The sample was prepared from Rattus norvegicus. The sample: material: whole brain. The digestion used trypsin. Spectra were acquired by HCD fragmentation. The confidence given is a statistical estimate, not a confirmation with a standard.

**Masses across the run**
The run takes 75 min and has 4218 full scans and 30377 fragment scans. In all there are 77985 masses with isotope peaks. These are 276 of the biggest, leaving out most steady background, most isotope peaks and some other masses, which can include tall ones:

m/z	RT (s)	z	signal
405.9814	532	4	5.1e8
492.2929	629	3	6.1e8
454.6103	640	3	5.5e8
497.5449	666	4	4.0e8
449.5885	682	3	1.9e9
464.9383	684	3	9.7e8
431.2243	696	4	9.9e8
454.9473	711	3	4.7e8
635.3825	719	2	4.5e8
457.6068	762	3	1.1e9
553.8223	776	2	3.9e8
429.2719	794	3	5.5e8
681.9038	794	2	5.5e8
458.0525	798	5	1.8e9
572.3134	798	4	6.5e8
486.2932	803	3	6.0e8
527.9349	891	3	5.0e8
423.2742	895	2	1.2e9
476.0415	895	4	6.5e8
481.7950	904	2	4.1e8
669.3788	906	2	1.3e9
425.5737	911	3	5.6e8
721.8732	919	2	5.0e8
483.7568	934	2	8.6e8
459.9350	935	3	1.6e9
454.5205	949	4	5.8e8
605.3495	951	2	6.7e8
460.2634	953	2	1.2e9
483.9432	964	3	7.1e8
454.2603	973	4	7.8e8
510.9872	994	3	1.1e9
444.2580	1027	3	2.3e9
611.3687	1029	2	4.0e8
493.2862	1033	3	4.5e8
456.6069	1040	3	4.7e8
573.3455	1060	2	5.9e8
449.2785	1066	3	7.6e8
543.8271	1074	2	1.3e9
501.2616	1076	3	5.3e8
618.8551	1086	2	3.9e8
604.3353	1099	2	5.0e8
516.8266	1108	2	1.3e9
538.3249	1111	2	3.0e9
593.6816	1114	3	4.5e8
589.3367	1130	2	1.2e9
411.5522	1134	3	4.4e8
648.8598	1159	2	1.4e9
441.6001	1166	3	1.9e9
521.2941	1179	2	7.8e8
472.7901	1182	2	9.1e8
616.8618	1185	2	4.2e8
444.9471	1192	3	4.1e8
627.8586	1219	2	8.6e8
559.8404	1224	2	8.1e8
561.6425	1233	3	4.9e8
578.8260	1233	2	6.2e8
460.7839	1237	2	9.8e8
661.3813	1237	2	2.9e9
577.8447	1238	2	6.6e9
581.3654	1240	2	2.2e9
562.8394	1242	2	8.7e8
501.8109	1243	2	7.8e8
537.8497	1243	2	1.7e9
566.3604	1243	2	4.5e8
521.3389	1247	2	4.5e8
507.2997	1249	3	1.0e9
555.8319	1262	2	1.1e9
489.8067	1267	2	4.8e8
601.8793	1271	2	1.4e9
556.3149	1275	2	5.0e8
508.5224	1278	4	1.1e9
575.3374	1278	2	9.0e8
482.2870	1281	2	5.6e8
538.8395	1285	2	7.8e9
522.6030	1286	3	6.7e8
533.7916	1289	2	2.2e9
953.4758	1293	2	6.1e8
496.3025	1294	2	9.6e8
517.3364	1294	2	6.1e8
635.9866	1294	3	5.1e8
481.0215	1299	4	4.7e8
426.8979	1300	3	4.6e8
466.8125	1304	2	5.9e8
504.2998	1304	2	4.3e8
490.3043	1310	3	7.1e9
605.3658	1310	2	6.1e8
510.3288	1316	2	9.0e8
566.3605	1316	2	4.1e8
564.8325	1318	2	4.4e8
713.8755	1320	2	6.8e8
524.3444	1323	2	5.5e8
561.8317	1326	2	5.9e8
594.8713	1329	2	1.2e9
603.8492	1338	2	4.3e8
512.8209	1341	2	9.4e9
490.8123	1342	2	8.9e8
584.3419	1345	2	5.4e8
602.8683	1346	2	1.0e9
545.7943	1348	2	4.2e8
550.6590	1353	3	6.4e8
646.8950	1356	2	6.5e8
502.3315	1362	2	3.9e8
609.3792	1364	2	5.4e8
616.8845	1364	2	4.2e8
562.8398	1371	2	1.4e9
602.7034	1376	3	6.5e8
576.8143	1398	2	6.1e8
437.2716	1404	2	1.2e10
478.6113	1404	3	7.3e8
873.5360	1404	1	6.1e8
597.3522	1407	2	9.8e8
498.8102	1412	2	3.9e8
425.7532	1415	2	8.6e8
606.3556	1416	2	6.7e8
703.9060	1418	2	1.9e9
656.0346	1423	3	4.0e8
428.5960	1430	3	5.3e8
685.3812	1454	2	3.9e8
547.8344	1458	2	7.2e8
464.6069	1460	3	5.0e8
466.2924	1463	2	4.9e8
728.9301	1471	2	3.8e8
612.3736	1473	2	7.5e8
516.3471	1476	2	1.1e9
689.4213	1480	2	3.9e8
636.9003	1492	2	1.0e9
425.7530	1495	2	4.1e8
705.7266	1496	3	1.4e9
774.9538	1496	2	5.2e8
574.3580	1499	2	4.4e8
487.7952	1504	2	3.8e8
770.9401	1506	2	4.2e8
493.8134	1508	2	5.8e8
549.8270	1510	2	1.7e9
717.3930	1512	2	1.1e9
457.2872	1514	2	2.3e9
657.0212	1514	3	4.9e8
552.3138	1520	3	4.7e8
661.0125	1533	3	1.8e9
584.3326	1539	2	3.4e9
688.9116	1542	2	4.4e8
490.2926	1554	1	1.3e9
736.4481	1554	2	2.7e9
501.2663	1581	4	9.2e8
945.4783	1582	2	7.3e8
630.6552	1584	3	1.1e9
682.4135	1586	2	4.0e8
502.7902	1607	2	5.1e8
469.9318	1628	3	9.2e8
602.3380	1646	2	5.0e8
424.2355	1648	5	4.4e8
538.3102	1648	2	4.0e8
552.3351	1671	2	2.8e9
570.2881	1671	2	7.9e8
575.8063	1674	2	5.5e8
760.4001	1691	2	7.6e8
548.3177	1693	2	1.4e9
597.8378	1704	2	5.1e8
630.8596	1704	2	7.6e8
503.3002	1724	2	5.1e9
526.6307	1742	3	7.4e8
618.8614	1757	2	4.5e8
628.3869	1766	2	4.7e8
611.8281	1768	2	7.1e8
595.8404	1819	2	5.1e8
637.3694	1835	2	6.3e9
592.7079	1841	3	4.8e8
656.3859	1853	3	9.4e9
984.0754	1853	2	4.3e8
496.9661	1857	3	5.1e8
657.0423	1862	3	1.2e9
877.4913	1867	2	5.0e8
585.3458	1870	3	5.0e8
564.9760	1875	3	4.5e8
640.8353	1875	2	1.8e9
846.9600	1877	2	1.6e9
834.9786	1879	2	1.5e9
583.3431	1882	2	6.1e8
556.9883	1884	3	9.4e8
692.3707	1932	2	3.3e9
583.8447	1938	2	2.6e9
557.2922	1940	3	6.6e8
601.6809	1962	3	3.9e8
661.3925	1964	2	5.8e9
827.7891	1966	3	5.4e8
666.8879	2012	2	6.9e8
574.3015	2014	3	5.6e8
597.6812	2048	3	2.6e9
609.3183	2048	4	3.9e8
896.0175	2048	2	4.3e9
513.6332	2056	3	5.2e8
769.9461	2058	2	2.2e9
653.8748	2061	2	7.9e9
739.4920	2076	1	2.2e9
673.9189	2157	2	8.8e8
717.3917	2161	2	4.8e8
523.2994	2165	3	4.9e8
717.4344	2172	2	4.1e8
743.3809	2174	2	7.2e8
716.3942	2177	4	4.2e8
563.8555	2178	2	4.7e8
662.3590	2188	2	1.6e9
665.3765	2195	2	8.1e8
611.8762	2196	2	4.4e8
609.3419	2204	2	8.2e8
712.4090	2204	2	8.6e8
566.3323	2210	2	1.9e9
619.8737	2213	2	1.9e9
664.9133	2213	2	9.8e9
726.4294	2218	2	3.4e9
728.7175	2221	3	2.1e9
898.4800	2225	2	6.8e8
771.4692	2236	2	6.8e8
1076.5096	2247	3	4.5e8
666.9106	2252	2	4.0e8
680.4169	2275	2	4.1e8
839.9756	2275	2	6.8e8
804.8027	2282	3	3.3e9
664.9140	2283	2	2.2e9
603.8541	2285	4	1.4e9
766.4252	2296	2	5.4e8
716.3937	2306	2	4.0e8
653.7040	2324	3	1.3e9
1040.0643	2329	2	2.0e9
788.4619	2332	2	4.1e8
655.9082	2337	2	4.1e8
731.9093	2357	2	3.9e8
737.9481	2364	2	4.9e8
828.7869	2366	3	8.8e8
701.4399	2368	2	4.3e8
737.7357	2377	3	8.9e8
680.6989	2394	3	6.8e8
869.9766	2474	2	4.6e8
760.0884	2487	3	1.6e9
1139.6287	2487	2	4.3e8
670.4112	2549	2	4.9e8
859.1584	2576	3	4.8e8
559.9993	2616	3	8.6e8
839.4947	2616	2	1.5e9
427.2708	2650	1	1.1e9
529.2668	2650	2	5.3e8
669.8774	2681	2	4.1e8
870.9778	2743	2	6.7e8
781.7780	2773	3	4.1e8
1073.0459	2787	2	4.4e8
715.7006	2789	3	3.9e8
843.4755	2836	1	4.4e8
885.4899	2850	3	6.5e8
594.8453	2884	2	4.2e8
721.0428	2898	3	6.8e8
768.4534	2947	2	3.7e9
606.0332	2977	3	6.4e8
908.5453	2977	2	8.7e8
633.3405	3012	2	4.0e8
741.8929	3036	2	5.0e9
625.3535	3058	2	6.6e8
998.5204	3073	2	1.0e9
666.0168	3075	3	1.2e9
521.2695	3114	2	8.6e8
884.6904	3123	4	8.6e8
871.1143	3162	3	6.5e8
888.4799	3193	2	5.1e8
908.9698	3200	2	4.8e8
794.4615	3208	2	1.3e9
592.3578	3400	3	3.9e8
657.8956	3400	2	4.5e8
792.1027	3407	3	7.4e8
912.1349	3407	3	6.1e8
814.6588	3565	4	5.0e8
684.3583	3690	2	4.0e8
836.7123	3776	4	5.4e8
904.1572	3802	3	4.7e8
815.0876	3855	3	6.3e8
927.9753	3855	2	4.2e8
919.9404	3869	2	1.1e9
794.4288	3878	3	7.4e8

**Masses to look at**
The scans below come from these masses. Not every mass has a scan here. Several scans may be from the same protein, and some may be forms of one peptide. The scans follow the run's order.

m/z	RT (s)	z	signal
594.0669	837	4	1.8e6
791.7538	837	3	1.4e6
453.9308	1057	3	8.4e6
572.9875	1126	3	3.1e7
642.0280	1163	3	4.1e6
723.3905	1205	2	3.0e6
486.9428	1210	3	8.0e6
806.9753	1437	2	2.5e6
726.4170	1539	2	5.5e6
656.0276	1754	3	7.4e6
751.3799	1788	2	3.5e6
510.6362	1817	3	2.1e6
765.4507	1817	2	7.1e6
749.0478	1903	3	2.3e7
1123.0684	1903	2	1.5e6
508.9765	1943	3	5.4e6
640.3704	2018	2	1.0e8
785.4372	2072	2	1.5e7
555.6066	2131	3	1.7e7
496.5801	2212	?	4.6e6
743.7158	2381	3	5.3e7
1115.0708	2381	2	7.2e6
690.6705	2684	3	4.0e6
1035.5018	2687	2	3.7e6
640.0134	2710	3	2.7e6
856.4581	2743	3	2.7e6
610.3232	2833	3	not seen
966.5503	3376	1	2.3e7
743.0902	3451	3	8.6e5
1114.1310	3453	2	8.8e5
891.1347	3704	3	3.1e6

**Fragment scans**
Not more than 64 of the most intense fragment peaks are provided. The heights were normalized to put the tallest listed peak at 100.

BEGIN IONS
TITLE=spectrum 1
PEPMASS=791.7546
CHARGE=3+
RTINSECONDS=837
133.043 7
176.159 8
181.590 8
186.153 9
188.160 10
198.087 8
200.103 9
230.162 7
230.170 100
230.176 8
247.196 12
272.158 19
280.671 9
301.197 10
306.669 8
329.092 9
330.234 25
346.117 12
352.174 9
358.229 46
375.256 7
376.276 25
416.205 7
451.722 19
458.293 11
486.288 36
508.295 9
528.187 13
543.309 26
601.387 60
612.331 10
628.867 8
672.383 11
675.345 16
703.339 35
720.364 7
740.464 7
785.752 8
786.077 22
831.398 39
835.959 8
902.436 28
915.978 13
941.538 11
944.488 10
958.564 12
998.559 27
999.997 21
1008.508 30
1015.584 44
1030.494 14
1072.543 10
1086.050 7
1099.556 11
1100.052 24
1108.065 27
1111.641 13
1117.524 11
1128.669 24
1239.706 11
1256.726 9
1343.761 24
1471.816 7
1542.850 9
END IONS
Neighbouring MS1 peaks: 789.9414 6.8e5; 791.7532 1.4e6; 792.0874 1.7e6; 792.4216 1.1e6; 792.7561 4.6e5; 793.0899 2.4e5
Annotated peaks: 133.043 = imm(C(cam)), 200.103 = int QA, 230.170 = tag ion, 301.197 = y3^2+, 330.234 = a1, 346.117 = int QGC(cam), 358.229 = b1, 376.276 = y1, 458.293 = a2, 486.288 = b2, 508.295 = y8^2+, 543.309 = b3, 601.387 = y3, 628.867 = y10^2+, 672.383 = y11^2+, 675.345 = a4, 703.339 = b4, 740.464 = y4-NH3, 785.752 = parent-H2O^3+, 786.077 = parent-NH3^3+, 831.398 = b5, 835.959 = y14^2+, 902.436 = b6, 915.978 = y15^2+, 941.538 = y7-NH3, 944.488 = y16^2+, 958.564 = y7, 998.559 = y8-NH3, 999.997 = y17-NH3^2+, 1008.508 = y17^2+, 1015.584 = y8, 1030.494 = b7, 1111.641 = y9-NH3, 1117.524 = b8, 1128.669 = y9, 1239.706 = y10-NH3, 1256.726 = y10, 1343.761 = y11, 1471.816 = y12, 1542.850 = y13
Putative peptide: (tmt)-QQGC(cam)QAQSQLGGGSRPQK(tmt) - almost certain, 99%

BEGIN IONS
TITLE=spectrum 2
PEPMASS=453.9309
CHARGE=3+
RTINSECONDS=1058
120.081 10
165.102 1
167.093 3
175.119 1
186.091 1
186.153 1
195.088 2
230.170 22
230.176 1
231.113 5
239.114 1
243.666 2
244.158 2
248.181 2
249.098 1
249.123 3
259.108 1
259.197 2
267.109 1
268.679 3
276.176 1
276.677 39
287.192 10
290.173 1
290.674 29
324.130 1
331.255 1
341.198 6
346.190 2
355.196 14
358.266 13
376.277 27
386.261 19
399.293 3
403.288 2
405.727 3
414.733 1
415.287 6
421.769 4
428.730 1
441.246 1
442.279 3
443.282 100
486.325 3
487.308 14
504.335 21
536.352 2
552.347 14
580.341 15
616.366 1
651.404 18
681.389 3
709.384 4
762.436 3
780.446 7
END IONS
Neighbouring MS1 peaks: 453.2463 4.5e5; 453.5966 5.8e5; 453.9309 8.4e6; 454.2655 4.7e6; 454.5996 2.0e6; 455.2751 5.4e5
Annotated peaks: 120.081 = imm(F), 167.093 = int GH-CO, 195.088 = int GH, 230.170 = tag ion, 239.114 = int HE-CO, 244.158 = y2-NH3^2+, 249.098 = int HE-H2O, 259.197 = a1, 267.109 = int HE, 287.192 = b1, 290.674 = b4^2+, 324.130 = int GHE, 346.190 = b5-H2O^2+, 355.196 = b5^2+, 358.266 = a2, 376.277 = y1, 386.261 = b2, 415.287 = a3, 428.730 = b6^2+, 443.282 = b3, 486.325 = y2-H2O, 487.308 = y2-NH3, 504.335 = y2, 552.347 = a4, 580.341 = b4, 651.404 = y3, 681.389 = a5, 709.384 = b5, 762.436 = y4-H2O, 780.446 = y4
Putative peptide: (tmt)-GVGHEFQK(tmt) - almost certain, 99%

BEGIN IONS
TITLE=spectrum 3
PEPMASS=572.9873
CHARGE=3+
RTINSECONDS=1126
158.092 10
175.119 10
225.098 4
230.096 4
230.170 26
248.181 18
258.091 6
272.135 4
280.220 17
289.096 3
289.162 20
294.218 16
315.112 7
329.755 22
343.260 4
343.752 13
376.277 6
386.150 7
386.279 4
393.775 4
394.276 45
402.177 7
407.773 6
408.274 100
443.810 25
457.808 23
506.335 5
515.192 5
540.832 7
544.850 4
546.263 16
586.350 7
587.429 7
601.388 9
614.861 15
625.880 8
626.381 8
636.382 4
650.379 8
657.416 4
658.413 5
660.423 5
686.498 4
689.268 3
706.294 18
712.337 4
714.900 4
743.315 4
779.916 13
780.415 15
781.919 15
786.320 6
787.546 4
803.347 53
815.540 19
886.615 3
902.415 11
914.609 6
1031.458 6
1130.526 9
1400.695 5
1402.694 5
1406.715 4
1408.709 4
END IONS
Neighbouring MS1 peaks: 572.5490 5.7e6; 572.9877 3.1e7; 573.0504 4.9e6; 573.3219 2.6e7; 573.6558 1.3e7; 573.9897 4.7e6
Annotated peaks: 158.092 = y1-NH3, 175.119 = y1, 230.096 = int PC(cam)-CO, 230.170 = tag ion, 258.091 = int PC(cam), 272.135 = y3-NH3, 289.096 = int C(cam)GA, 289.162 = y3, 294.218 = b1^2+, 315.112 = int PC(cam)G, 343.752 = b2^2+, 386.150 = int PC(cam)GA, 402.177 = y8^2+, 408.274 = b3^2+, 457.808 = b4^2+, 506.335 = b5^2+, 515.192 = int PC(cam)GAE, 546.263 = y6, 586.350 = b6^2+, 587.429 = b1, 614.861 = b7^2+, 650.379 = b8^2+, 686.498 = b2, 689.268 = y7-NH3, 706.294 = y7, 714.900 = b9^2+, 786.320 = y8-NH3, 787.546 = a3, 803.347 = y8, 815.540 = b3, 886.615 = a4, 902.415 = y9, 914.609 = b4, 1031.458 = y10, 1130.526 = y11
Putative peptide: (tmt)-K(tmt)VEVPC(cam)GAEGGR - almost certain, 99%

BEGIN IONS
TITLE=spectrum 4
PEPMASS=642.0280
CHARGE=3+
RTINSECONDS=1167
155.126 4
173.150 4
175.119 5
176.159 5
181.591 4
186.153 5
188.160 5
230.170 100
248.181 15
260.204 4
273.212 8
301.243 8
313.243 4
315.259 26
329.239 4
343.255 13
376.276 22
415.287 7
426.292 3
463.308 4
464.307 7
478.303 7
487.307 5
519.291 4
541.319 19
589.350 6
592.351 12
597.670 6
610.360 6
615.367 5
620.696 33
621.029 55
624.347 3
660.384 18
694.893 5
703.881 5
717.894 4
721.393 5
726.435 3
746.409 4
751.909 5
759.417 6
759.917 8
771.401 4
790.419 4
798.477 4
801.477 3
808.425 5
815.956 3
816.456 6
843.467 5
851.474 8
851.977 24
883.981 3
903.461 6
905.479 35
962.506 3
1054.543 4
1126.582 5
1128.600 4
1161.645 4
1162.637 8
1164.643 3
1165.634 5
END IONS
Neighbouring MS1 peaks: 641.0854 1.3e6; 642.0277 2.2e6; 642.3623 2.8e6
Annotated peaks: 230.170 = tag ion, 315.259 = a1, 343.255 = b1, 376.276 = y1, 426.292 = b2-CH4SO, 487.307 = y2-H2O, 541.319 = b3-CH4SO, 592.351 = y3, 620.696 = parent-CH4SO^3+, 621.029 = parent-CH4SO^3+ isotope, 660.384 = y8^2+, 717.894 = y9^2+, 721.393 = y4, 790.419 = y5-H2O, 808.425 = y5, 905.479 = y6
Putative peptide: (tmt)-LM(ox)DGK(tmt)PSESEK(tmt) - almost certain, 99%

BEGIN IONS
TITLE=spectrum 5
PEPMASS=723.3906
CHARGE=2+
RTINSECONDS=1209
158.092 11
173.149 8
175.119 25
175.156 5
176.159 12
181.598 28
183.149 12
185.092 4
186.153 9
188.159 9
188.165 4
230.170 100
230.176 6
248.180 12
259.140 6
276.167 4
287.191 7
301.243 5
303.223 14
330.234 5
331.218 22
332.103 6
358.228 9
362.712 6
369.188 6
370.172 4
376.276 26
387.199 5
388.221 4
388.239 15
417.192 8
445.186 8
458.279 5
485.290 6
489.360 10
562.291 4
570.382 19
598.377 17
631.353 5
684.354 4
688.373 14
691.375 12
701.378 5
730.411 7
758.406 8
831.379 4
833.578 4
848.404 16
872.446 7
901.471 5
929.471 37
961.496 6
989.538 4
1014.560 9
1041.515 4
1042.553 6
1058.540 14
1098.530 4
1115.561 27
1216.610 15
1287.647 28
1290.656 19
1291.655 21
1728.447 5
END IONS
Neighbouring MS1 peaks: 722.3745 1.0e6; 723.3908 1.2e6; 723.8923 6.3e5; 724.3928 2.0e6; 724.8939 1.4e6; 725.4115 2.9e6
Annotated peaks: 158.092 = y1-NH3, 175.119 = y1, 230.170 = tag ion, 259.140 = y2-NH3, 276.167 = y2, 303.223 = a1, 331.218 = b1, 332.103 = int C(cam)GGG, 387.199 = y3-NH3, 388.239 = b2, 485.290 = b3, 570.382 = a4, 598.377 = b4, 631.353 = y6, 688.373 = y7, 730.411 = a5, 758.406 = b5, 831.379 = y8-NH3, 848.404 = y8, 872.446 = b7, 901.471 = a8, 929.471 = b8, 961.496 = y9, 1014.560 = a9, 1041.515 = y10-NH3, 1042.553 = b9, 1058.540 = y10, 1098.530 = y11-NH3, 1115.561 = y11
Putative peptide: (tmt)-TGPIC(cam)GGGIQTR - almost certain, 99%

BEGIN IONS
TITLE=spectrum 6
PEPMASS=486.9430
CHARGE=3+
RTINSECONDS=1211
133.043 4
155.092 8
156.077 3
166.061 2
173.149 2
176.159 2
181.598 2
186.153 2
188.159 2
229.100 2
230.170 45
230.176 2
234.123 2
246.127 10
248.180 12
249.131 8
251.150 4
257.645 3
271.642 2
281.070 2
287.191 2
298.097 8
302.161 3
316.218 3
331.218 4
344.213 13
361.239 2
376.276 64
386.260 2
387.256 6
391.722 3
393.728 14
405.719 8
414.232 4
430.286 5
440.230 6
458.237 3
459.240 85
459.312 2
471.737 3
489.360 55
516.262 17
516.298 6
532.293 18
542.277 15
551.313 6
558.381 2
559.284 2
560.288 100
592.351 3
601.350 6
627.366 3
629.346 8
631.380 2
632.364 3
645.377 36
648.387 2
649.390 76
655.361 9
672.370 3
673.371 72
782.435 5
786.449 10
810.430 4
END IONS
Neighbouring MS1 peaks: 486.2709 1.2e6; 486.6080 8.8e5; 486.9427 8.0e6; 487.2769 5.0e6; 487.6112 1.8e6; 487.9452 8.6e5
Annotated peaks: 133.043 = imm(C(cam)), 230.170 = tag ion, 251.150 = int LH, 298.097 = int HC(cam), 316.218 = a1, 344.213 = b1, 376.276 = y1, 393.728 = y4^2+, 405.719 = b5^2+, 459.240 = b2, 489.360 = y2, 532.293 = a3, 542.277 = b7^2+, 560.288 = b3, 631.380 = y3-H2O, 632.364 = y3-NH3, 645.377 = a4, 649.390 = y3, 655.361 = b4-H2O, 673.371 = b4, 782.435 = a5, 786.449 = y4, 810.430 = b5
Putative peptide: (tmt)-NDTLHC(cam)LK(tmt) - almost certain, 99%

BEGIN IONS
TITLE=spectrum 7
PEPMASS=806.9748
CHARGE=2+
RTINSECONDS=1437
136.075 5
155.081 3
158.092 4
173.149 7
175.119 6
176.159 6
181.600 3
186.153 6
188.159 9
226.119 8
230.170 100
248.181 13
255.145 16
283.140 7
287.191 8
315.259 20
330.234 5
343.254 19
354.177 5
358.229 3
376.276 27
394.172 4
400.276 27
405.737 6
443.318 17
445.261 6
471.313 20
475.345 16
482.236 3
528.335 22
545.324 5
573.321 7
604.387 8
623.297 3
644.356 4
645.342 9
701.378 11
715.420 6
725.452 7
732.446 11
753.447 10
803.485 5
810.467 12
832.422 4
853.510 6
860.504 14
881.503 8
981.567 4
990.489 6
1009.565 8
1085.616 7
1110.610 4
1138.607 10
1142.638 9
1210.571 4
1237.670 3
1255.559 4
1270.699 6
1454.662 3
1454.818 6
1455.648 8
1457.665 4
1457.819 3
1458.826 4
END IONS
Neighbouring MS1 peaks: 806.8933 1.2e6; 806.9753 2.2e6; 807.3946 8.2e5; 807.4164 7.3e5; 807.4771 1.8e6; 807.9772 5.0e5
Annotated peaks: 155.081 = int GP, 226.119 = int PQ, 230.170 = tag ion, 283.140 = int GPQ, 315.259 = a1, 343.254 = b1, 354.177 = int AGPQ, 376.276 = y1, 400.276 = b2, 443.318 = a3, 471.313 = b3, 475.345 = y2, 482.236 = int PQGAQ, 528.335 = b4, 604.387 = y3, 715.420 = y4-NH3, 725.452 = a6, 732.446 = y4, 753.447 = b6, 803.485 = y5, 810.467 = b7, 853.510 = a8, 860.504 = y6, 881.503 = b8, 981.567 = a9, 1009.565 = b9, 1085.616 = y8, 1110.610 = a10, 1138.607 = b10, 1142.638 = y9, 1237.670 = b11, 1270.699 = y11
Putative peptide: (tmt)-LGAGPQGAQEVK(tmt) - almost certain, 99%

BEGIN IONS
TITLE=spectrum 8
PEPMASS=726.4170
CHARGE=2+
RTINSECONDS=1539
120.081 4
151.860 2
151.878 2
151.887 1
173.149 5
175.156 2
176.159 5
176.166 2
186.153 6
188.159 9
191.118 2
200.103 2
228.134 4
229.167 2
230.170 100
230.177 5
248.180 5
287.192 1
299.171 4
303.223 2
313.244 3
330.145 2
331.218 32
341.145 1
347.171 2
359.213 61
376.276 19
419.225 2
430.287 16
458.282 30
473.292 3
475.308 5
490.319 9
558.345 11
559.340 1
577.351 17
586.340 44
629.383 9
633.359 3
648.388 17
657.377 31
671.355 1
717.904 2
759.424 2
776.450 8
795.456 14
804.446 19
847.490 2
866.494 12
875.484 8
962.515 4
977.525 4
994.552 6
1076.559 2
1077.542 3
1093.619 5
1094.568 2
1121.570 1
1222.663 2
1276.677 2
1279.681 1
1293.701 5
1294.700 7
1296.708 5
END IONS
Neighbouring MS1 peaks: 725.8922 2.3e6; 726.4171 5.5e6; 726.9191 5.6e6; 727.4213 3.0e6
Annotated peaks: 120.081 = imm(F), 200.103 = int QA, 228.134 = int VQ, 230.170 = tag ion, 299.171 = int VQA, 331.218 = a1, 347.171 = int QAF, 359.213 = b1, 376.276 = y1, 430.287 = a2, 458.282 = b2, 473.292 = y2-NH3, 490.319 = y2, 558.345 = a3, 559.340 = y3-H2O, 577.351 = y3, 586.340 = b3, 629.383 = a4, 648.388 = y4, 657.377 = b4, 717.904 = parent-NH3^2+, 776.450 = a5, 795.456 = y5, 804.446 = b5, 847.490 = a6, 866.494 = y6, 875.484 = b6, 962.515 = b7, 977.525 = y7-NH3, 994.552 = y7, 1076.559 = b8, 1093.619 = y8
Putative peptide: (tmt)-EVQAFASNK(tmt) - almost certain, 99%

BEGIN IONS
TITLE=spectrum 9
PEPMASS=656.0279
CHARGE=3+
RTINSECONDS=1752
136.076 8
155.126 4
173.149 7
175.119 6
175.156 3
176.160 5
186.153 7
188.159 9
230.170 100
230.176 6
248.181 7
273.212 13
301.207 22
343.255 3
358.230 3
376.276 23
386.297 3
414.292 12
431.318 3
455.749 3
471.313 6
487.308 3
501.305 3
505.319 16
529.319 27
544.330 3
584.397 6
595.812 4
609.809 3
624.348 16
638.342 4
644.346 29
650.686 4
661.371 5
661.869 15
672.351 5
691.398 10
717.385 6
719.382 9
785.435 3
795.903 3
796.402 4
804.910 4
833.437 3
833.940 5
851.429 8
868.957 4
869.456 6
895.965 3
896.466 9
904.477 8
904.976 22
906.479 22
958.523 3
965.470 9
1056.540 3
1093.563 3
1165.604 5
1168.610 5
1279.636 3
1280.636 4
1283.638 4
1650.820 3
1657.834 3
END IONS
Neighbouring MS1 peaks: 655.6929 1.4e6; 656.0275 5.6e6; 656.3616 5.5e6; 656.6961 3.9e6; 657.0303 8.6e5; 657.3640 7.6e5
Annotated peaks: 230.170 = tag ion, 273.212 = a1, 301.207 = b1, 376.276 = y1, 386.297 = a2, 414.292 = b2, 487.308 = y2-H2O, 501.305 = b5^2+, 505.319 = y2, 529.319 = b3, 638.342 = b7^2+, 644.346 = b4, 661.869 = y6^2+, 691.398 = y3, 719.382 = y7^2+, 795.903 = b9^2+, 796.402 = b9^2+ isotope, 833.437 = y9^2+, 833.940 = y9^2+ isotope, 851.429 = y4, 965.470 = y5
Putative peptide: (tmt)-ALDDK(tmt)NC(cam)WEK(tmt) - almost certain, 99%

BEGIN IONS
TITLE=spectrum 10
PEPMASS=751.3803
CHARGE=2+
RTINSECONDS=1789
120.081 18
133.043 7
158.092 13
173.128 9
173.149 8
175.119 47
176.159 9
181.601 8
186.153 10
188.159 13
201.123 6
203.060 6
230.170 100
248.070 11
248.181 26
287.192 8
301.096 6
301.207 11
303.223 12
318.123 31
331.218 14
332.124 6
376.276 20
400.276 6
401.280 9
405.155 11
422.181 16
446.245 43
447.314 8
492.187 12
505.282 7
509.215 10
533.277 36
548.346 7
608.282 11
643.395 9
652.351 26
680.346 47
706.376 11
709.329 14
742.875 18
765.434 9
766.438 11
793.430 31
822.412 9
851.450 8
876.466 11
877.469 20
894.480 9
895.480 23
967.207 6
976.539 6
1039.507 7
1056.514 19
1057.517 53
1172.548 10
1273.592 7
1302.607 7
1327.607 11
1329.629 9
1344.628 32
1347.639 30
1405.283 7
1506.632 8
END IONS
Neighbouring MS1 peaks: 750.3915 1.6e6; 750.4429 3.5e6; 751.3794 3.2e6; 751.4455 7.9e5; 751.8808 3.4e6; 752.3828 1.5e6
Annotated peaks: 120.081 = imm(F), 133.043 = imm(C(cam)), 158.092 = y1-NH3, 173.128 = int TV-CO, 175.119 = y1, 201.123 = int TV, 230.170 = tag ion, 248.070 = int SC(cam), 303.223 = a1, 318.123 = y2-NH3, 331.218 = b1, 405.155 = y3-NH3, 422.181 = y3, 446.245 = b2, 492.187 = y4-NH3, 505.282 = a3, 509.215 = y4, 533.277 = b3, 608.282 = y5, 652.351 = a4, 680.346 = b4, 709.329 = y6, 765.434 = a5, 793.430 = b5, 822.412 = y7, 876.466 = b6-H2O, 894.480 = b6, 1056.514 = y9
Putative peptide: (tmt)-TDSFITVSSC(cam)R - almost certain, 99%

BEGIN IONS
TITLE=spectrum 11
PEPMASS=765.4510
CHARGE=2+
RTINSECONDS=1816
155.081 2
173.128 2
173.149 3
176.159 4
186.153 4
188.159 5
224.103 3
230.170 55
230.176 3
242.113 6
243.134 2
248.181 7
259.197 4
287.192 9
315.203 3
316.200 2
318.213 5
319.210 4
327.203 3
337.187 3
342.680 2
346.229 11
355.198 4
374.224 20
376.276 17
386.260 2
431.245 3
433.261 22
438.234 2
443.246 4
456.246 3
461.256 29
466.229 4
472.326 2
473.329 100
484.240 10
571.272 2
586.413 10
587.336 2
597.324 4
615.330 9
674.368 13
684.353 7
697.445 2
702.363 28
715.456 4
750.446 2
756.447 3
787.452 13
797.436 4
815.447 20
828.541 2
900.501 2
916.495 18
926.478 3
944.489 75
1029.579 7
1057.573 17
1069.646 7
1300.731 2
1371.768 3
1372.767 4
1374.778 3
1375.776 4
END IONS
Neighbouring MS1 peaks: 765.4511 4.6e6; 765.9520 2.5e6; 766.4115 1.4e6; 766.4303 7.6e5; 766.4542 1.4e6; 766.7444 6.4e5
Annotated peaks: 155.081 = int PG, 224.103 = int SPG-H2O, 230.170 = tag ion, 242.113 = int SPG, 243.134 = int LE, 259.197 = a1, 287.192 = b1, 346.229 = a2, 355.198 = int PGSL, 374.224 = b2, 376.276 = y1, 433.261 = a3, 443.246 = b3-H2O, 461.256 = b3, 473.329 = y2, 484.240 = int PGSLE, 586.413 = y3, 587.336 = a5, 597.324 = b5-H2O, 615.330 = b5, 674.368 = a6, 684.353 = b6-H2O, 697.445 = y4-H2O, 702.363 = b6, 715.456 = y4, 756.447 = parent-H2O^2+, 787.452 = a7, 797.436 = b7-H2O, 815.447 = b7, 828.541 = y5, 916.495 = a8, 926.478 = b8-H2O, 944.489 = b8, 1029.579 = a9, 1057.573 = b9, 1069.646 = y8
Putative peptide: (tmt)-GSSPGSLEIPK(tmt) - almost certain, 99%

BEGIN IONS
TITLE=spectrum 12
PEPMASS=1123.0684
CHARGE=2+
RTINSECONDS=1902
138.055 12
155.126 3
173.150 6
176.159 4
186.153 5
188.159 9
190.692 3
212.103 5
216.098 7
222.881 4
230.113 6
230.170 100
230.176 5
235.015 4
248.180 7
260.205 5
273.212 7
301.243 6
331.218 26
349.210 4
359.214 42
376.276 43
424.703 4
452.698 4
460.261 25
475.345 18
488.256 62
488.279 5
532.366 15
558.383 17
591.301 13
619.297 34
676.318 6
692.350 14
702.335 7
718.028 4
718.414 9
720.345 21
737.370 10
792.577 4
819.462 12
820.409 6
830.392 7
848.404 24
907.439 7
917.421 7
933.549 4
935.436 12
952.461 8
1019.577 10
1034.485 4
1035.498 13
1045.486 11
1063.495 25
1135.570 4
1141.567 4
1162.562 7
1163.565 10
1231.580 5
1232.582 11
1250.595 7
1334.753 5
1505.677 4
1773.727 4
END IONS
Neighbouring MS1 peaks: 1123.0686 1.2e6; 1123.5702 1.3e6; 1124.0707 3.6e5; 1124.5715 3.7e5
Annotated peaks: 212.103 = int TQ-H2O, 216.098 = int QS, 230.113 = int TQ, 230.170 = tag ion, 331.218 = a1, 359.214 = b1, 376.276 = y1, 460.261 = a2, 475.345 = y2, 488.256 = b2, 558.383 = y3-CH4SO, 591.301 = a3, 619.297 = b3, 692.350 = a4, 702.335 = b4-H2O, 718.414 = y4-CH4SO, 720.345 = b4, 819.462 = y5-CH4SO, 820.409 = a5, 830.392 = b5-H2O, 848.404 = b5, 907.439 = a6, 917.421 = b6-H2O, 935.436 = b6, 1019.577 = y7-CH4SO, 1035.498 = a7, 1045.486 = b7-H2O, 1063.495 = b7, 1162.562 = b8, 1163.565 = b8 isotope, 1231.580 = b9-H2O
Putative peptide: (tmt)-EEMTQSQVSITC(cam)M(ox)VK(tmt) - almost certain, 99%

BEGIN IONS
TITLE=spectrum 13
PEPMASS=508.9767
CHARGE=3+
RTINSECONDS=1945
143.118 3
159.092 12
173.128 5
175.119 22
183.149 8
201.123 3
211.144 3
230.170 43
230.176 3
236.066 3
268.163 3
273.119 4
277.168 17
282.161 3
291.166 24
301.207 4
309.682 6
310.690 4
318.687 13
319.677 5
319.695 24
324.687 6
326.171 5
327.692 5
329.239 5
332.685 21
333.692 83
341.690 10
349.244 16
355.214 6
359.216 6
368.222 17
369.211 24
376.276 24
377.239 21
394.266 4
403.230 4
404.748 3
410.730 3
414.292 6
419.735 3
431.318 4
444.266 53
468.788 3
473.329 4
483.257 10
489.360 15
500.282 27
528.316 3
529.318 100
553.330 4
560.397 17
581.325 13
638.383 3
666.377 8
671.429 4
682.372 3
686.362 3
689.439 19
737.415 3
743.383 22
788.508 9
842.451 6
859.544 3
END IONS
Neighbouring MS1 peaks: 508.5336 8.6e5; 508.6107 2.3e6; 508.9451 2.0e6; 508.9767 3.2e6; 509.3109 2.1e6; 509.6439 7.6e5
Annotated peaks: 230.170 = tag ion, 301.207 = b1, 324.687 = b4-H2O^2+, 333.692 = b4^2+, 369.211 = b5^2+, 376.276 = y1, 414.292 = b2, 489.360 = y2, 529.318 = b3, 560.397 = y3, 638.383 = a4, 666.377 = b4, 671.429 = y4-H2O, 689.439 = y4, 737.415 = b5, 788.508 = y5, 859.544 = y6
Putative peptide: (tmt)-ALDHAVEALK(tmt) - almost certain, 99%
Probable second peptide in the scan: (tmt)-VDHTVGWPLDR (3+), giving 175.119 = y1, 403.230 = y3, 444.266 = b2, 500.282 = y4, 581.325 = b3, 682.372 = b4, 686.362 = y5, 743.383 = y6, 842.451 = y7

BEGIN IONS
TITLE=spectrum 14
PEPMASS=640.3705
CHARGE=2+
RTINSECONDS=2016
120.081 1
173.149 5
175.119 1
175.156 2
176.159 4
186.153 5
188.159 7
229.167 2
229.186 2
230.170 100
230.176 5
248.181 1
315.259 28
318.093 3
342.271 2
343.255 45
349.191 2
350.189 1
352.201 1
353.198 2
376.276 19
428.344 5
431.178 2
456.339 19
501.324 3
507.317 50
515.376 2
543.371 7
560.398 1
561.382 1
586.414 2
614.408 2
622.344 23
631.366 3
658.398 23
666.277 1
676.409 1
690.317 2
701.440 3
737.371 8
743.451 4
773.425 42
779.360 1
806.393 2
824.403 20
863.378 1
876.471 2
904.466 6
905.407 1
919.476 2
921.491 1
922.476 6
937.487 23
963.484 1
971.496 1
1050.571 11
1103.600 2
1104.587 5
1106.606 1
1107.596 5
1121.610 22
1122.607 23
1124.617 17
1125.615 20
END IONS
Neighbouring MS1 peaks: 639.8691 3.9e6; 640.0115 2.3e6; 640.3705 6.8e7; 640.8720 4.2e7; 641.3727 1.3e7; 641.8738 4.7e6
Annotated peaks: 230.170 = tag ion, 315.259 = a1, 318.093 = int SDD, 343.255 = b1, 376.276 = y1, 428.344 = a2, 431.178 = int LSDD, 456.339 = b2, 507.317 = y2, 515.376 = a3, 543.371 = b3, 622.344 = y3, 631.366 = parent-H2O^2+, 658.398 = b4, 737.371 = y4, 773.425 = b5, 806.393 = y5-H2O, 824.403 = y5, 876.471 = a6, 904.466 = b6, 919.476 = y6-H2O, 937.487 = y6
Putative peptide: (tmt)-LLSDDMK(tmt) - almost certain, 99%

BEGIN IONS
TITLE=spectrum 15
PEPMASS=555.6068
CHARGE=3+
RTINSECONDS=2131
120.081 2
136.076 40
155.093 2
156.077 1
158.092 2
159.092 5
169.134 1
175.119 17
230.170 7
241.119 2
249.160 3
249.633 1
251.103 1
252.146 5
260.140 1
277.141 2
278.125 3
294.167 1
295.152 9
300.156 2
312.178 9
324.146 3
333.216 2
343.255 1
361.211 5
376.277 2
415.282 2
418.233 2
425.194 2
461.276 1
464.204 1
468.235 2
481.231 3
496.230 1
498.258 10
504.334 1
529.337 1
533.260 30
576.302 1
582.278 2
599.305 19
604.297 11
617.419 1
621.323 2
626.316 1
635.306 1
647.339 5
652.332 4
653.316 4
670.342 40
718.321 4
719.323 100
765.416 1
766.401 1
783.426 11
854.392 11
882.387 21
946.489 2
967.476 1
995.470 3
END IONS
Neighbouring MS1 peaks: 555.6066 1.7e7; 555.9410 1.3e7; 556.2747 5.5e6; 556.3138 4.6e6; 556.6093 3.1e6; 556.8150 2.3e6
Annotated peaks: 136.076 = imm(Y), 158.092 = y1-NH3, 159.092 = imm(W), 175.119 = y1, 230.170 = tag ion, 241.119 = y3-NH3^2+, 249.633 = y3^2+, 294.167 = y2-H2O, 295.152 = y2-NH3, 300.156 = y4^2+, 312.178 = y2, 324.146 = int WH, 333.216 = a1, 361.211 = b1, 418.233 = b2, 425.194 = int TWH, 481.231 = y3-NH3, 496.230 = int ATWH, 498.258 = y3, 533.260 = b3, 576.302 = a4, 582.278 = y4-NH3, 599.305 = y4, 604.297 = b4, 652.332 = y5-H2O, 653.316 = y5-NH3, 670.342 = y5, 719.323 = b5, 765.416 = y6-H2O, 766.401 = y6-NH3, 783.426 = y6, 854.392 = a6, 882.387 = b6, 946.489 = y7, 967.476 = a7, 995.470 = b7
Putative peptide: (tmt)-MGDADYLATWHR - almost certain, 99%

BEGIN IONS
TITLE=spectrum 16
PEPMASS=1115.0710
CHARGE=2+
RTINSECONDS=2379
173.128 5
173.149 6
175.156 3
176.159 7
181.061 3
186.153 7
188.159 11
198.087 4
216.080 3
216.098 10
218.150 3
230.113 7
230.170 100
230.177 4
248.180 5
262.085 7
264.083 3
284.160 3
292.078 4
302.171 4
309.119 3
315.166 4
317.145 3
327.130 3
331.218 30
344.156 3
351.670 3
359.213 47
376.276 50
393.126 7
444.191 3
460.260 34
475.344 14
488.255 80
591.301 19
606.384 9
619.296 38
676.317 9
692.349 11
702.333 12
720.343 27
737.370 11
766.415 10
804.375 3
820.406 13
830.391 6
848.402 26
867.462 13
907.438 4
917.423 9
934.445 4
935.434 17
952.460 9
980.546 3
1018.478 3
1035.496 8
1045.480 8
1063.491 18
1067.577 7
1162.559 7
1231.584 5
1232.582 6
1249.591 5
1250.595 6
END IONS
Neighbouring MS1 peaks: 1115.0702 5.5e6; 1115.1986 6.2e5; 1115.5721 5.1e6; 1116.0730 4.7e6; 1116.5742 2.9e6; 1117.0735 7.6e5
Compared with scan 12, this peptide measures about 15.99 Da lighter. Recurring here: scan 12's b3, b4, b5, b6, b7, b8, y1 and y2.
Annotated peaks: 198.087 = int QS-H2O, 216.098 = int QS, 230.113 = int TQ, 230.170 = tag ion, 262.085 = int TC(cam), 264.083 = int C(cam)M-CO, 284.160 = int SIT-H2O, 292.078 = int C(cam)M, 302.171 = int SIT, 315.166 = int SQV, 317.145 = int TQS, 331.218 = a1, 344.156 = int QSQ, 359.213 = b1, 376.276 = y1, 393.126 = int TC(cam)M, 460.260 = a2, 475.344 = y2, 488.255 = b2, 591.301 = a3, 606.384 = y3, 619.296 = b3, 692.349 = a4, 702.333 = b4-H2O, 720.343 = b4, 766.415 = y4, 820.406 = a5, 830.391 = b5-H2O, 848.402 = b5, 867.462 = y5, 907.438 = a6, 917.423 = b6-H2O, 935.434 = b6, 980.546 = y6, 1035.496 = a7, 1045.480 = b7-H2O, 1063.491 = b7, 1067.577 = y7, 1162.559 = b8, 1231.584 = b9-H2O, 1232.582 = b9-H2O isotope, 1249.591 = b9, 1250.595 = b9 isotope
Putative peptide: (tmt)-EEMTQSQVSITC(cam)MVK(tmt) - almost certain, 99%

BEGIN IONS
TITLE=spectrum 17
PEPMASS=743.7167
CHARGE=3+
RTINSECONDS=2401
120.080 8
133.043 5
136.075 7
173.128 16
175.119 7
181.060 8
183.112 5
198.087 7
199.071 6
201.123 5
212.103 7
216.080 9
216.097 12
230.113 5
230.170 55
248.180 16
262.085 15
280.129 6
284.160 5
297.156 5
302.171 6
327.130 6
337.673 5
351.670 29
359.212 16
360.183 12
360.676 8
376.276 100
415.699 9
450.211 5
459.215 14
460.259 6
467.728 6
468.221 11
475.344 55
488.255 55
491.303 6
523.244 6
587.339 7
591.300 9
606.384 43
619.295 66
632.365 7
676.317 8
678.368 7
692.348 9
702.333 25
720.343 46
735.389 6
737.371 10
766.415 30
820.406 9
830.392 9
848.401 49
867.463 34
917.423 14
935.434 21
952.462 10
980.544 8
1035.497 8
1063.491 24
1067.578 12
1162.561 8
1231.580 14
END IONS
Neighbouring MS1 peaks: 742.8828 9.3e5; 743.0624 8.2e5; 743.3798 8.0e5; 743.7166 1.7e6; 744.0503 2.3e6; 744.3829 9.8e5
The same neutral mass as scan 16, in a different charge state and at about the same time. Shared peaks include scan 16's b8, y1, y2, y3, y4, y5, y6 and y7.
Annotated peaks: 133.043 = imm(C(cam)), 173.128 = int SI-CO, 183.112 = int SI-H2O, 198.087 = int QS-H2O, 201.123 = int SI, 212.103 = int TQ-H2O, 216.097 = int QS, 230.113 = int TQ, 230.170 = tag ion, 262.085 = int TC(cam), 284.160 = int SIT-H2O, 302.171 = int SIT, 359.212 = b1, 376.276 = y1, 460.259 = a2, 475.344 = y2, 488.255 = b2, 591.300 = a3, 606.384 = y3, 619.295 = b3, 692.348 = a4, 702.333 = b4-H2O, 720.343 = b4, 766.415 = y4, 820.406 = a5, 830.392 = b5-H2O, 848.401 = b5, 867.463 = y5, 917.423 = b6-H2O, 935.434 = b6, 980.544 = y6, 1035.497 = a7, 1063.491 = b7, 1067.578 = y7, 1162.561 = b8, 1231.580 = b9-H2O
Putative peptide: (tmt)-EEMTQSQVSITC(cam)MVK(tmt) - almost certain, 99%

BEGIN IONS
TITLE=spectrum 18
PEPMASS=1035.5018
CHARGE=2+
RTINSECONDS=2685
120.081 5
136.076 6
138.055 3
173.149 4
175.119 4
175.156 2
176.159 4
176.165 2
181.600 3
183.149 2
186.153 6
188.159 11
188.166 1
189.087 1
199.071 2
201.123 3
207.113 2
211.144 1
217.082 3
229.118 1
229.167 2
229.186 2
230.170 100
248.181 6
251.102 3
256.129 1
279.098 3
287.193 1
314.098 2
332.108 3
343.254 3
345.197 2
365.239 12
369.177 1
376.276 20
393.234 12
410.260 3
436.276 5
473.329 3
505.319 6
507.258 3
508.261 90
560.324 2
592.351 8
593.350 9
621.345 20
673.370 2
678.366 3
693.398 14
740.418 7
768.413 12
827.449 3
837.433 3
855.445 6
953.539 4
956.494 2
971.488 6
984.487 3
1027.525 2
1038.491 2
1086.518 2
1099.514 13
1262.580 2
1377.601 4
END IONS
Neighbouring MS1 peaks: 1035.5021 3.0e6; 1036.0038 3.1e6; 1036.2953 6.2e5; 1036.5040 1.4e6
Annotated peaks: 120.081 = imm(F), 136.076 = imm(Y), 189.087 = int TS, 199.071 = int SE-H2O, 201.123 = int DL-CO, 217.082 = int SE, 229.118 = int DL, 230.170 = tag ion, 251.102 = int DY-CO, 279.098 = int DY, 314.098 = int SED-H2O, 332.108 = int SED, 365.239 = a1, 376.276 = y1, 393.234 = b1, 505.319 = y2, 508.261 = b2, 592.351 = y3, 593.350 = a3, 621.345 = b3, 693.398 = y4, 740.418 = a4, 768.413 = b4, 827.449 = a5, 837.433 = b5-H2O, 855.445 = b5, 956.494 = a6, 971.488 = y6, 984.487 = b6, 1086.518 = y7, 1099.514 = b7, 1262.580 = b8, 1377.601 = b9
Putative peptide: (tmt)-YDLFSEDYDTSEK(tmt) - almost certain, 99%

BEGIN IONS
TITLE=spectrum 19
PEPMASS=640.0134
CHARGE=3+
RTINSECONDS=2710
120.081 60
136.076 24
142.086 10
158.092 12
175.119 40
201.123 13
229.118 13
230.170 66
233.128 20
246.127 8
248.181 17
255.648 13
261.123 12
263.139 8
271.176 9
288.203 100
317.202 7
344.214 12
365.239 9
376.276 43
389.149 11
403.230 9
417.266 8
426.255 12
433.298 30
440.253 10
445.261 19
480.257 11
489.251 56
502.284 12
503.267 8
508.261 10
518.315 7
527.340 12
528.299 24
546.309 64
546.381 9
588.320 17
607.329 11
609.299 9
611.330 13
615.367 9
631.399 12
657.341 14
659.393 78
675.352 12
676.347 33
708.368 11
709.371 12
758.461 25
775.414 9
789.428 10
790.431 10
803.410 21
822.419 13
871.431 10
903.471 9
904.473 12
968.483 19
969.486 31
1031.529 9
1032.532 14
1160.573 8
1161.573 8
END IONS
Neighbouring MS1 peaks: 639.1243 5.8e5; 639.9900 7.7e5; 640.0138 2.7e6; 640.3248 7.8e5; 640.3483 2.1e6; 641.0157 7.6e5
Annotated peaks: 158.092 = y1-NH3, 175.119 = y1, 230.170 = tag ion, 271.176 = y2-NH3, 288.203 = y2, 344.214 = b1, 389.149 = int C(cam)LD, 403.230 = y3, 417.266 = a2, 445.261 = b2, 518.315 = a3, 528.299 = b3-H2O, 546.309 = b3, 631.399 = a4, 659.393 = b4, 676.347 = y5, 758.461 = b5, 789.428 = y6, 903.471 = y7, 1031.529 = y9, 1160.573 = y10, 1161.573 = y10 isotope
Putative peptide: (tmt)-NTTLVEGANLC(cam)LDLR - almost certain, 99%
Probable second peptide in the scan: (tmt)-DYVSQFESSTLGK(tmt) (3+), giving 376.276 = y1, 433.298 = y2, 508.261 = b2, 546.381 = y3, 607.329 = b3, 822.419 = b5, 969.486 = b6

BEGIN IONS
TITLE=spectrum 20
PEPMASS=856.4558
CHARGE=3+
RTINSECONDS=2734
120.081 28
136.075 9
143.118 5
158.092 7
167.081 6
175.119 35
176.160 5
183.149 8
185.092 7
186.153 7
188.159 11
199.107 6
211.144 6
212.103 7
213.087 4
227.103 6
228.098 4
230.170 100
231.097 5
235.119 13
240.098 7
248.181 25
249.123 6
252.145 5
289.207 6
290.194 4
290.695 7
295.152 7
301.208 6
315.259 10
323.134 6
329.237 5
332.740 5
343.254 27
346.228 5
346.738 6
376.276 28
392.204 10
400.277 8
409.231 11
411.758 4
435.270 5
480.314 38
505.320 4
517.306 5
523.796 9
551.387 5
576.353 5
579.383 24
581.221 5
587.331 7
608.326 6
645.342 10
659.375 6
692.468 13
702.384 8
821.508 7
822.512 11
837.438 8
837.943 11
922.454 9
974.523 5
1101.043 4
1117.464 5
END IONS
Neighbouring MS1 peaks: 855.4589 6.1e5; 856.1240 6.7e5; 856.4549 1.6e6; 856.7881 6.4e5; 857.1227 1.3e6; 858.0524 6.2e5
Annotated peaks: 120.081 = imm(F), 158.092 = y1-NH3, 175.119 = y1, 230.170 = tag ion, 290.194 = b3^2+, 295.152 = y2-NH3, 315.259 = a1, 343.254 = b1, 346.738 = b4^2+, 392.204 = y3-NH3, 409.231 = y3, 480.314 = b2, 551.387 = a3, 579.383 = b3, 692.468 = b4, 821.508 = b5
Putative peptide: (tmt)-IHVIEQTEFIDDQTFLPHR - highly likely, 90%

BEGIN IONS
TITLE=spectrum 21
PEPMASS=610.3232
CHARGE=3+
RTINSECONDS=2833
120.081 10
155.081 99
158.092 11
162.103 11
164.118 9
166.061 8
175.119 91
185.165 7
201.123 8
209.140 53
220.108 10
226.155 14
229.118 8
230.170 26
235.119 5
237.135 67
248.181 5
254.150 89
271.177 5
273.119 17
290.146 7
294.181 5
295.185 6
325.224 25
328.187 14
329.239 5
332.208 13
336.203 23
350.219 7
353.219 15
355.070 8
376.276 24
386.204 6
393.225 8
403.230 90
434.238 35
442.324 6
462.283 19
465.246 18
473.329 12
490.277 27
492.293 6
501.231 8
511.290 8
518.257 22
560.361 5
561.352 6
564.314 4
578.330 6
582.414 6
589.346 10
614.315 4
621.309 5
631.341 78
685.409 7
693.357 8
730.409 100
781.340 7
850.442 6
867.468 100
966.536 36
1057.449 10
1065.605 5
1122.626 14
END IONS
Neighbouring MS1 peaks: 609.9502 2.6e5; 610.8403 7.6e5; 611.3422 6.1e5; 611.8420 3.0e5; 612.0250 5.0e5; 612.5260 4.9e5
Annotated peaks: 120.081 = imm(F), 230.170 = tag ion, 376.276 = y1, 473.329 = y2, 560.361 = y3, 621.309 = b3, 781.340 = b4, 1057.449 = b6
Putative peptide: (tmt)-FEDC(cam)FEIVSPK(tmt) - highly likely, 90%

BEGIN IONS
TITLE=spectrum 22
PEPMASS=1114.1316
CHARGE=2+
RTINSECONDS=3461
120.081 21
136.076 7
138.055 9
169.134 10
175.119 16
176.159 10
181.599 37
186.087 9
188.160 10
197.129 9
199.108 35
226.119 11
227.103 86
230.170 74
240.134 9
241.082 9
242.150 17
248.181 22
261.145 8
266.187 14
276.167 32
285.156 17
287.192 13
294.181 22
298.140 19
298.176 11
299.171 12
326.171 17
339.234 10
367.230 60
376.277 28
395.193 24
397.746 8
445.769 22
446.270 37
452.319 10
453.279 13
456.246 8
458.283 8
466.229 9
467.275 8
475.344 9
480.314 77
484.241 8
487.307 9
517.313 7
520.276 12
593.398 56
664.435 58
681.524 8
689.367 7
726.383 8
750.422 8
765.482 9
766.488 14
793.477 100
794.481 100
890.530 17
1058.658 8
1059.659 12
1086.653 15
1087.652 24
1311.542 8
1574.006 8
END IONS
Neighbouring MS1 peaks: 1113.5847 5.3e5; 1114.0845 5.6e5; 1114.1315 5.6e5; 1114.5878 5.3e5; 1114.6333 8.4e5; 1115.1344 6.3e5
Annotated peaks: 230.170 = tag ion, 261.145 = y2, 285.156 = int QGV, 294.181 = int PPV, 298.140 = int AEP, 299.171 = int LQG, 326.171 = int VPE, 339.234 = a1, 367.230 = b1, 395.193 = int AEPP, 452.319 = a2, 480.314 = b2, 484.241 = int PEVSA, 520.276 = int PPVPE, 593.398 = b3, 664.435 = b4, 765.482 = a5, 793.477 = b5, 794.481 = b5 isotope, 890.530 = b6, 1058.658 = a8, 1086.653 = b8
Putative peptide: (tmt)-HLIAEPPVPEVSALQGVLE - highly likely, 90%

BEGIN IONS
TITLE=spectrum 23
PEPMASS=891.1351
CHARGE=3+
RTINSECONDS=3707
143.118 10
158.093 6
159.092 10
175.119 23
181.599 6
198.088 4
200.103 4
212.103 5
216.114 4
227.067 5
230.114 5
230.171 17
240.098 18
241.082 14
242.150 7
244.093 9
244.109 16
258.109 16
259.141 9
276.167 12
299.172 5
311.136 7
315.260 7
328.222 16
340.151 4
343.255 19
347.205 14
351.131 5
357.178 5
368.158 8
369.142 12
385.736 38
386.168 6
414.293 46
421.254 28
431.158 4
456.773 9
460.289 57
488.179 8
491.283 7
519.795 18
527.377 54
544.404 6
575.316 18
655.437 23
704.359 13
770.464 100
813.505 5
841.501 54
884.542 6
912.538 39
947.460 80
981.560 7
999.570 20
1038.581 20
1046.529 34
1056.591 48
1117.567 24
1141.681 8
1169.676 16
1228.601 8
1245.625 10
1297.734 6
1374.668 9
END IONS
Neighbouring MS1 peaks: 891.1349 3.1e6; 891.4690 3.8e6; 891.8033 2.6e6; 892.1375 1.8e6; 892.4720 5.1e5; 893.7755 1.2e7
Annotated peaks: 158.093 = y1-NH3, 159.092 = imm(W), 175.119 = y1, 200.103 = int QA, 212.103 = int AAS-H2O, 216.114 = int GW-CO, 230.114 = int AAS, 230.171 = tag ion, 240.098 = int QE-H2O, 242.150 = int LQ, 244.093 = int QD, 244.109 = int GW, 258.109 = int QE, 259.141 = y2-NH3, 276.167 = y2, 299.172 = int GLQ, 315.260 = a1, 343.255 = b1, 347.205 = y3, 357.178 = int LQD, 368.158 = int QEQ-H2O, 386.168 = int QEQ, 414.293 = b2, 431.158 = int WED, 460.289 = y4, 488.179 = int GWED, 527.377 = b3, 575.316 = y5, 655.437 = b4, 704.359 = y6, 770.464 = b5, 813.505 = a6, 841.501 = b6, 884.542 = a7, 912.538 = b7, 947.460 = y8, 981.560 = b8-H2O, 999.570 = b8, 1038.581 = b9-H2O, 1046.529 = y9, 1056.591 = b9, 1117.567 = y10, 1141.681 = a10, 1169.676 = b10, 1228.601 = y11-NH3, 1245.625 = y11, 1297.734 = b11, 1374.668 = y12
Putative peptide: (tmt)-LALQDAASGLQEQAVGWEDLATR - almost certain, 99%

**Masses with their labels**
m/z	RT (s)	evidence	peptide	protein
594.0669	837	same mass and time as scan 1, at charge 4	(tmt)-QQGC(cam)QAQSQLGGGSRPQK(tmt)	Ighmbp2
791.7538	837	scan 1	(tmt)-QQGC(cam)QAQSQLGGGSRPQK(tmt)	Ighmbp2
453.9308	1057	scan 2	(tmt)-GVGHEFQK(tmt)	Ralgapa1
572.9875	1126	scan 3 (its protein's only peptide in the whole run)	(tmt)-K(tmt)VEVPC(cam)GAEGGR	Ccdc177 (rests on one peptide)
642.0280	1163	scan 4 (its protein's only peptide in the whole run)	(tmt)-LM(ox)DGK(tmt)PSESEK(tmt)	Smyd3 (rests on one peptide)
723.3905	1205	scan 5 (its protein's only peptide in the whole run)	(tmt)-TGPIC(cam)GGGIQTR	Thsd7b (rests on one peptide)
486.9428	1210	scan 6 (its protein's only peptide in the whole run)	(tmt)-NDTLHC(cam)LK(tmt)	Upf2 (rests on one peptide)
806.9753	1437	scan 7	(tmt)-LGAGPQGAQEVK(tmt)	Rps6ka4
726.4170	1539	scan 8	(tmt)-EVQAFASNK(tmt)	Arhgap5
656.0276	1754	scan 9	(tmt)-ALDDK(tmt)NC(cam)WEK(tmt)	Copa
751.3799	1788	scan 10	(tmt)-TDSFITVSSC(cam)R	Bbs9
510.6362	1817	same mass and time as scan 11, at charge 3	(tmt)-GSSPGSLEIPK(tmt)	Ralgapa1
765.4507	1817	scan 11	(tmt)-GSSPGSLEIPK(tmt)	Ralgapa1
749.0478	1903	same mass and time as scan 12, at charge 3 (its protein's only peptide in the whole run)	(tmt)-EEMTQSQVSITC(cam)M(ox)VK(tmt)	LOC367586 protein (Q5M7V3) (rests on one peptide)
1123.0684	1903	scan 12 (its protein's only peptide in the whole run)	(tmt)-EEMTQSQVSITC(cam)M(ox)VK(tmt)	LOC367586 protein (Q5M7V3) (rests on one peptide)
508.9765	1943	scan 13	(tmt)-ALDHAVEALK(tmt)	Mmrn2
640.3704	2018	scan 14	(tmt)-LLSDDMK(tmt)	Acsl6
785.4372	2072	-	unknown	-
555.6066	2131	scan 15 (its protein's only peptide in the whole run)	(tmt)-MGDADYLATWHR	Hdac6 (rests on one peptide)
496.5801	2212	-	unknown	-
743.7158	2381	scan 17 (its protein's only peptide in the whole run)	(tmt)-EEMTQSQVSITC(cam)MVK(tmt)	LOC367586 protein (Q5M7V3) (rests on one peptide)
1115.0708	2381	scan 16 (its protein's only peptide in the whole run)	(tmt)-EEMTQSQVSITC(cam)MVK(tmt)	LOC367586 protein (Q5M7V3) (rests on one peptide)
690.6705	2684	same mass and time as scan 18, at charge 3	(tmt)-YDLFSEDYDTSEK(tmt)	Synj1
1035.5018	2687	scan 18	(tmt)-YDLFSEDYDTSEK(tmt)	Synj1
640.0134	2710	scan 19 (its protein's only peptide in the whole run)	(tmt)-NTTLVEGANLC(cam)LDLR	Gpm6a (rests on one peptide)
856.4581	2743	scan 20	(tmt)-IHVIEQTEFIDDQTFLPHR	Arhgap5
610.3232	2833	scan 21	(tmt)-FEDC(cam)FEIVSPK(tmt)	Gucy1a2
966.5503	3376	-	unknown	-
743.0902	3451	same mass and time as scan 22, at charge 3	(tmt)-HLIAEPPVPEVSALQGVLE	Bbs9
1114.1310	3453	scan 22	(tmt)-HLIAEPPVPEVSALQGVLE	Bbs9
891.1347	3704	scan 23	(tmt)-LALQDAASGLQEQAVGWEDLATR	Mmrn2

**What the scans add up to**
- Scans 2 and 11: 2 peptides of Ral GTPase-activating protein subunit alpha-1 (Ralgapa1, O55007). These scans cover residues 701-708 and 858-868 of its 2035 residues.
- Scans 8 and 20: 2 peptides of Rho GTPase-activating protein 5 (Arhgap5, A6HBI5). These scans cover residues 90-108 and 211-219 of its 1503 residues.
- Scans 10 and 22: 2 peptides of Bardet-Biedl syndrome 9 (Bbs9, A0A1B0GWY0). These scans cover residues 228-238 and 900-918 of its 918 residues.
- Scans 13 and 23: 2 peptides of Multimerin 2 (Mmrn2, A0A8I6GHU7). These scans cover residues 661-670 and 730-752 of its 1030 residues.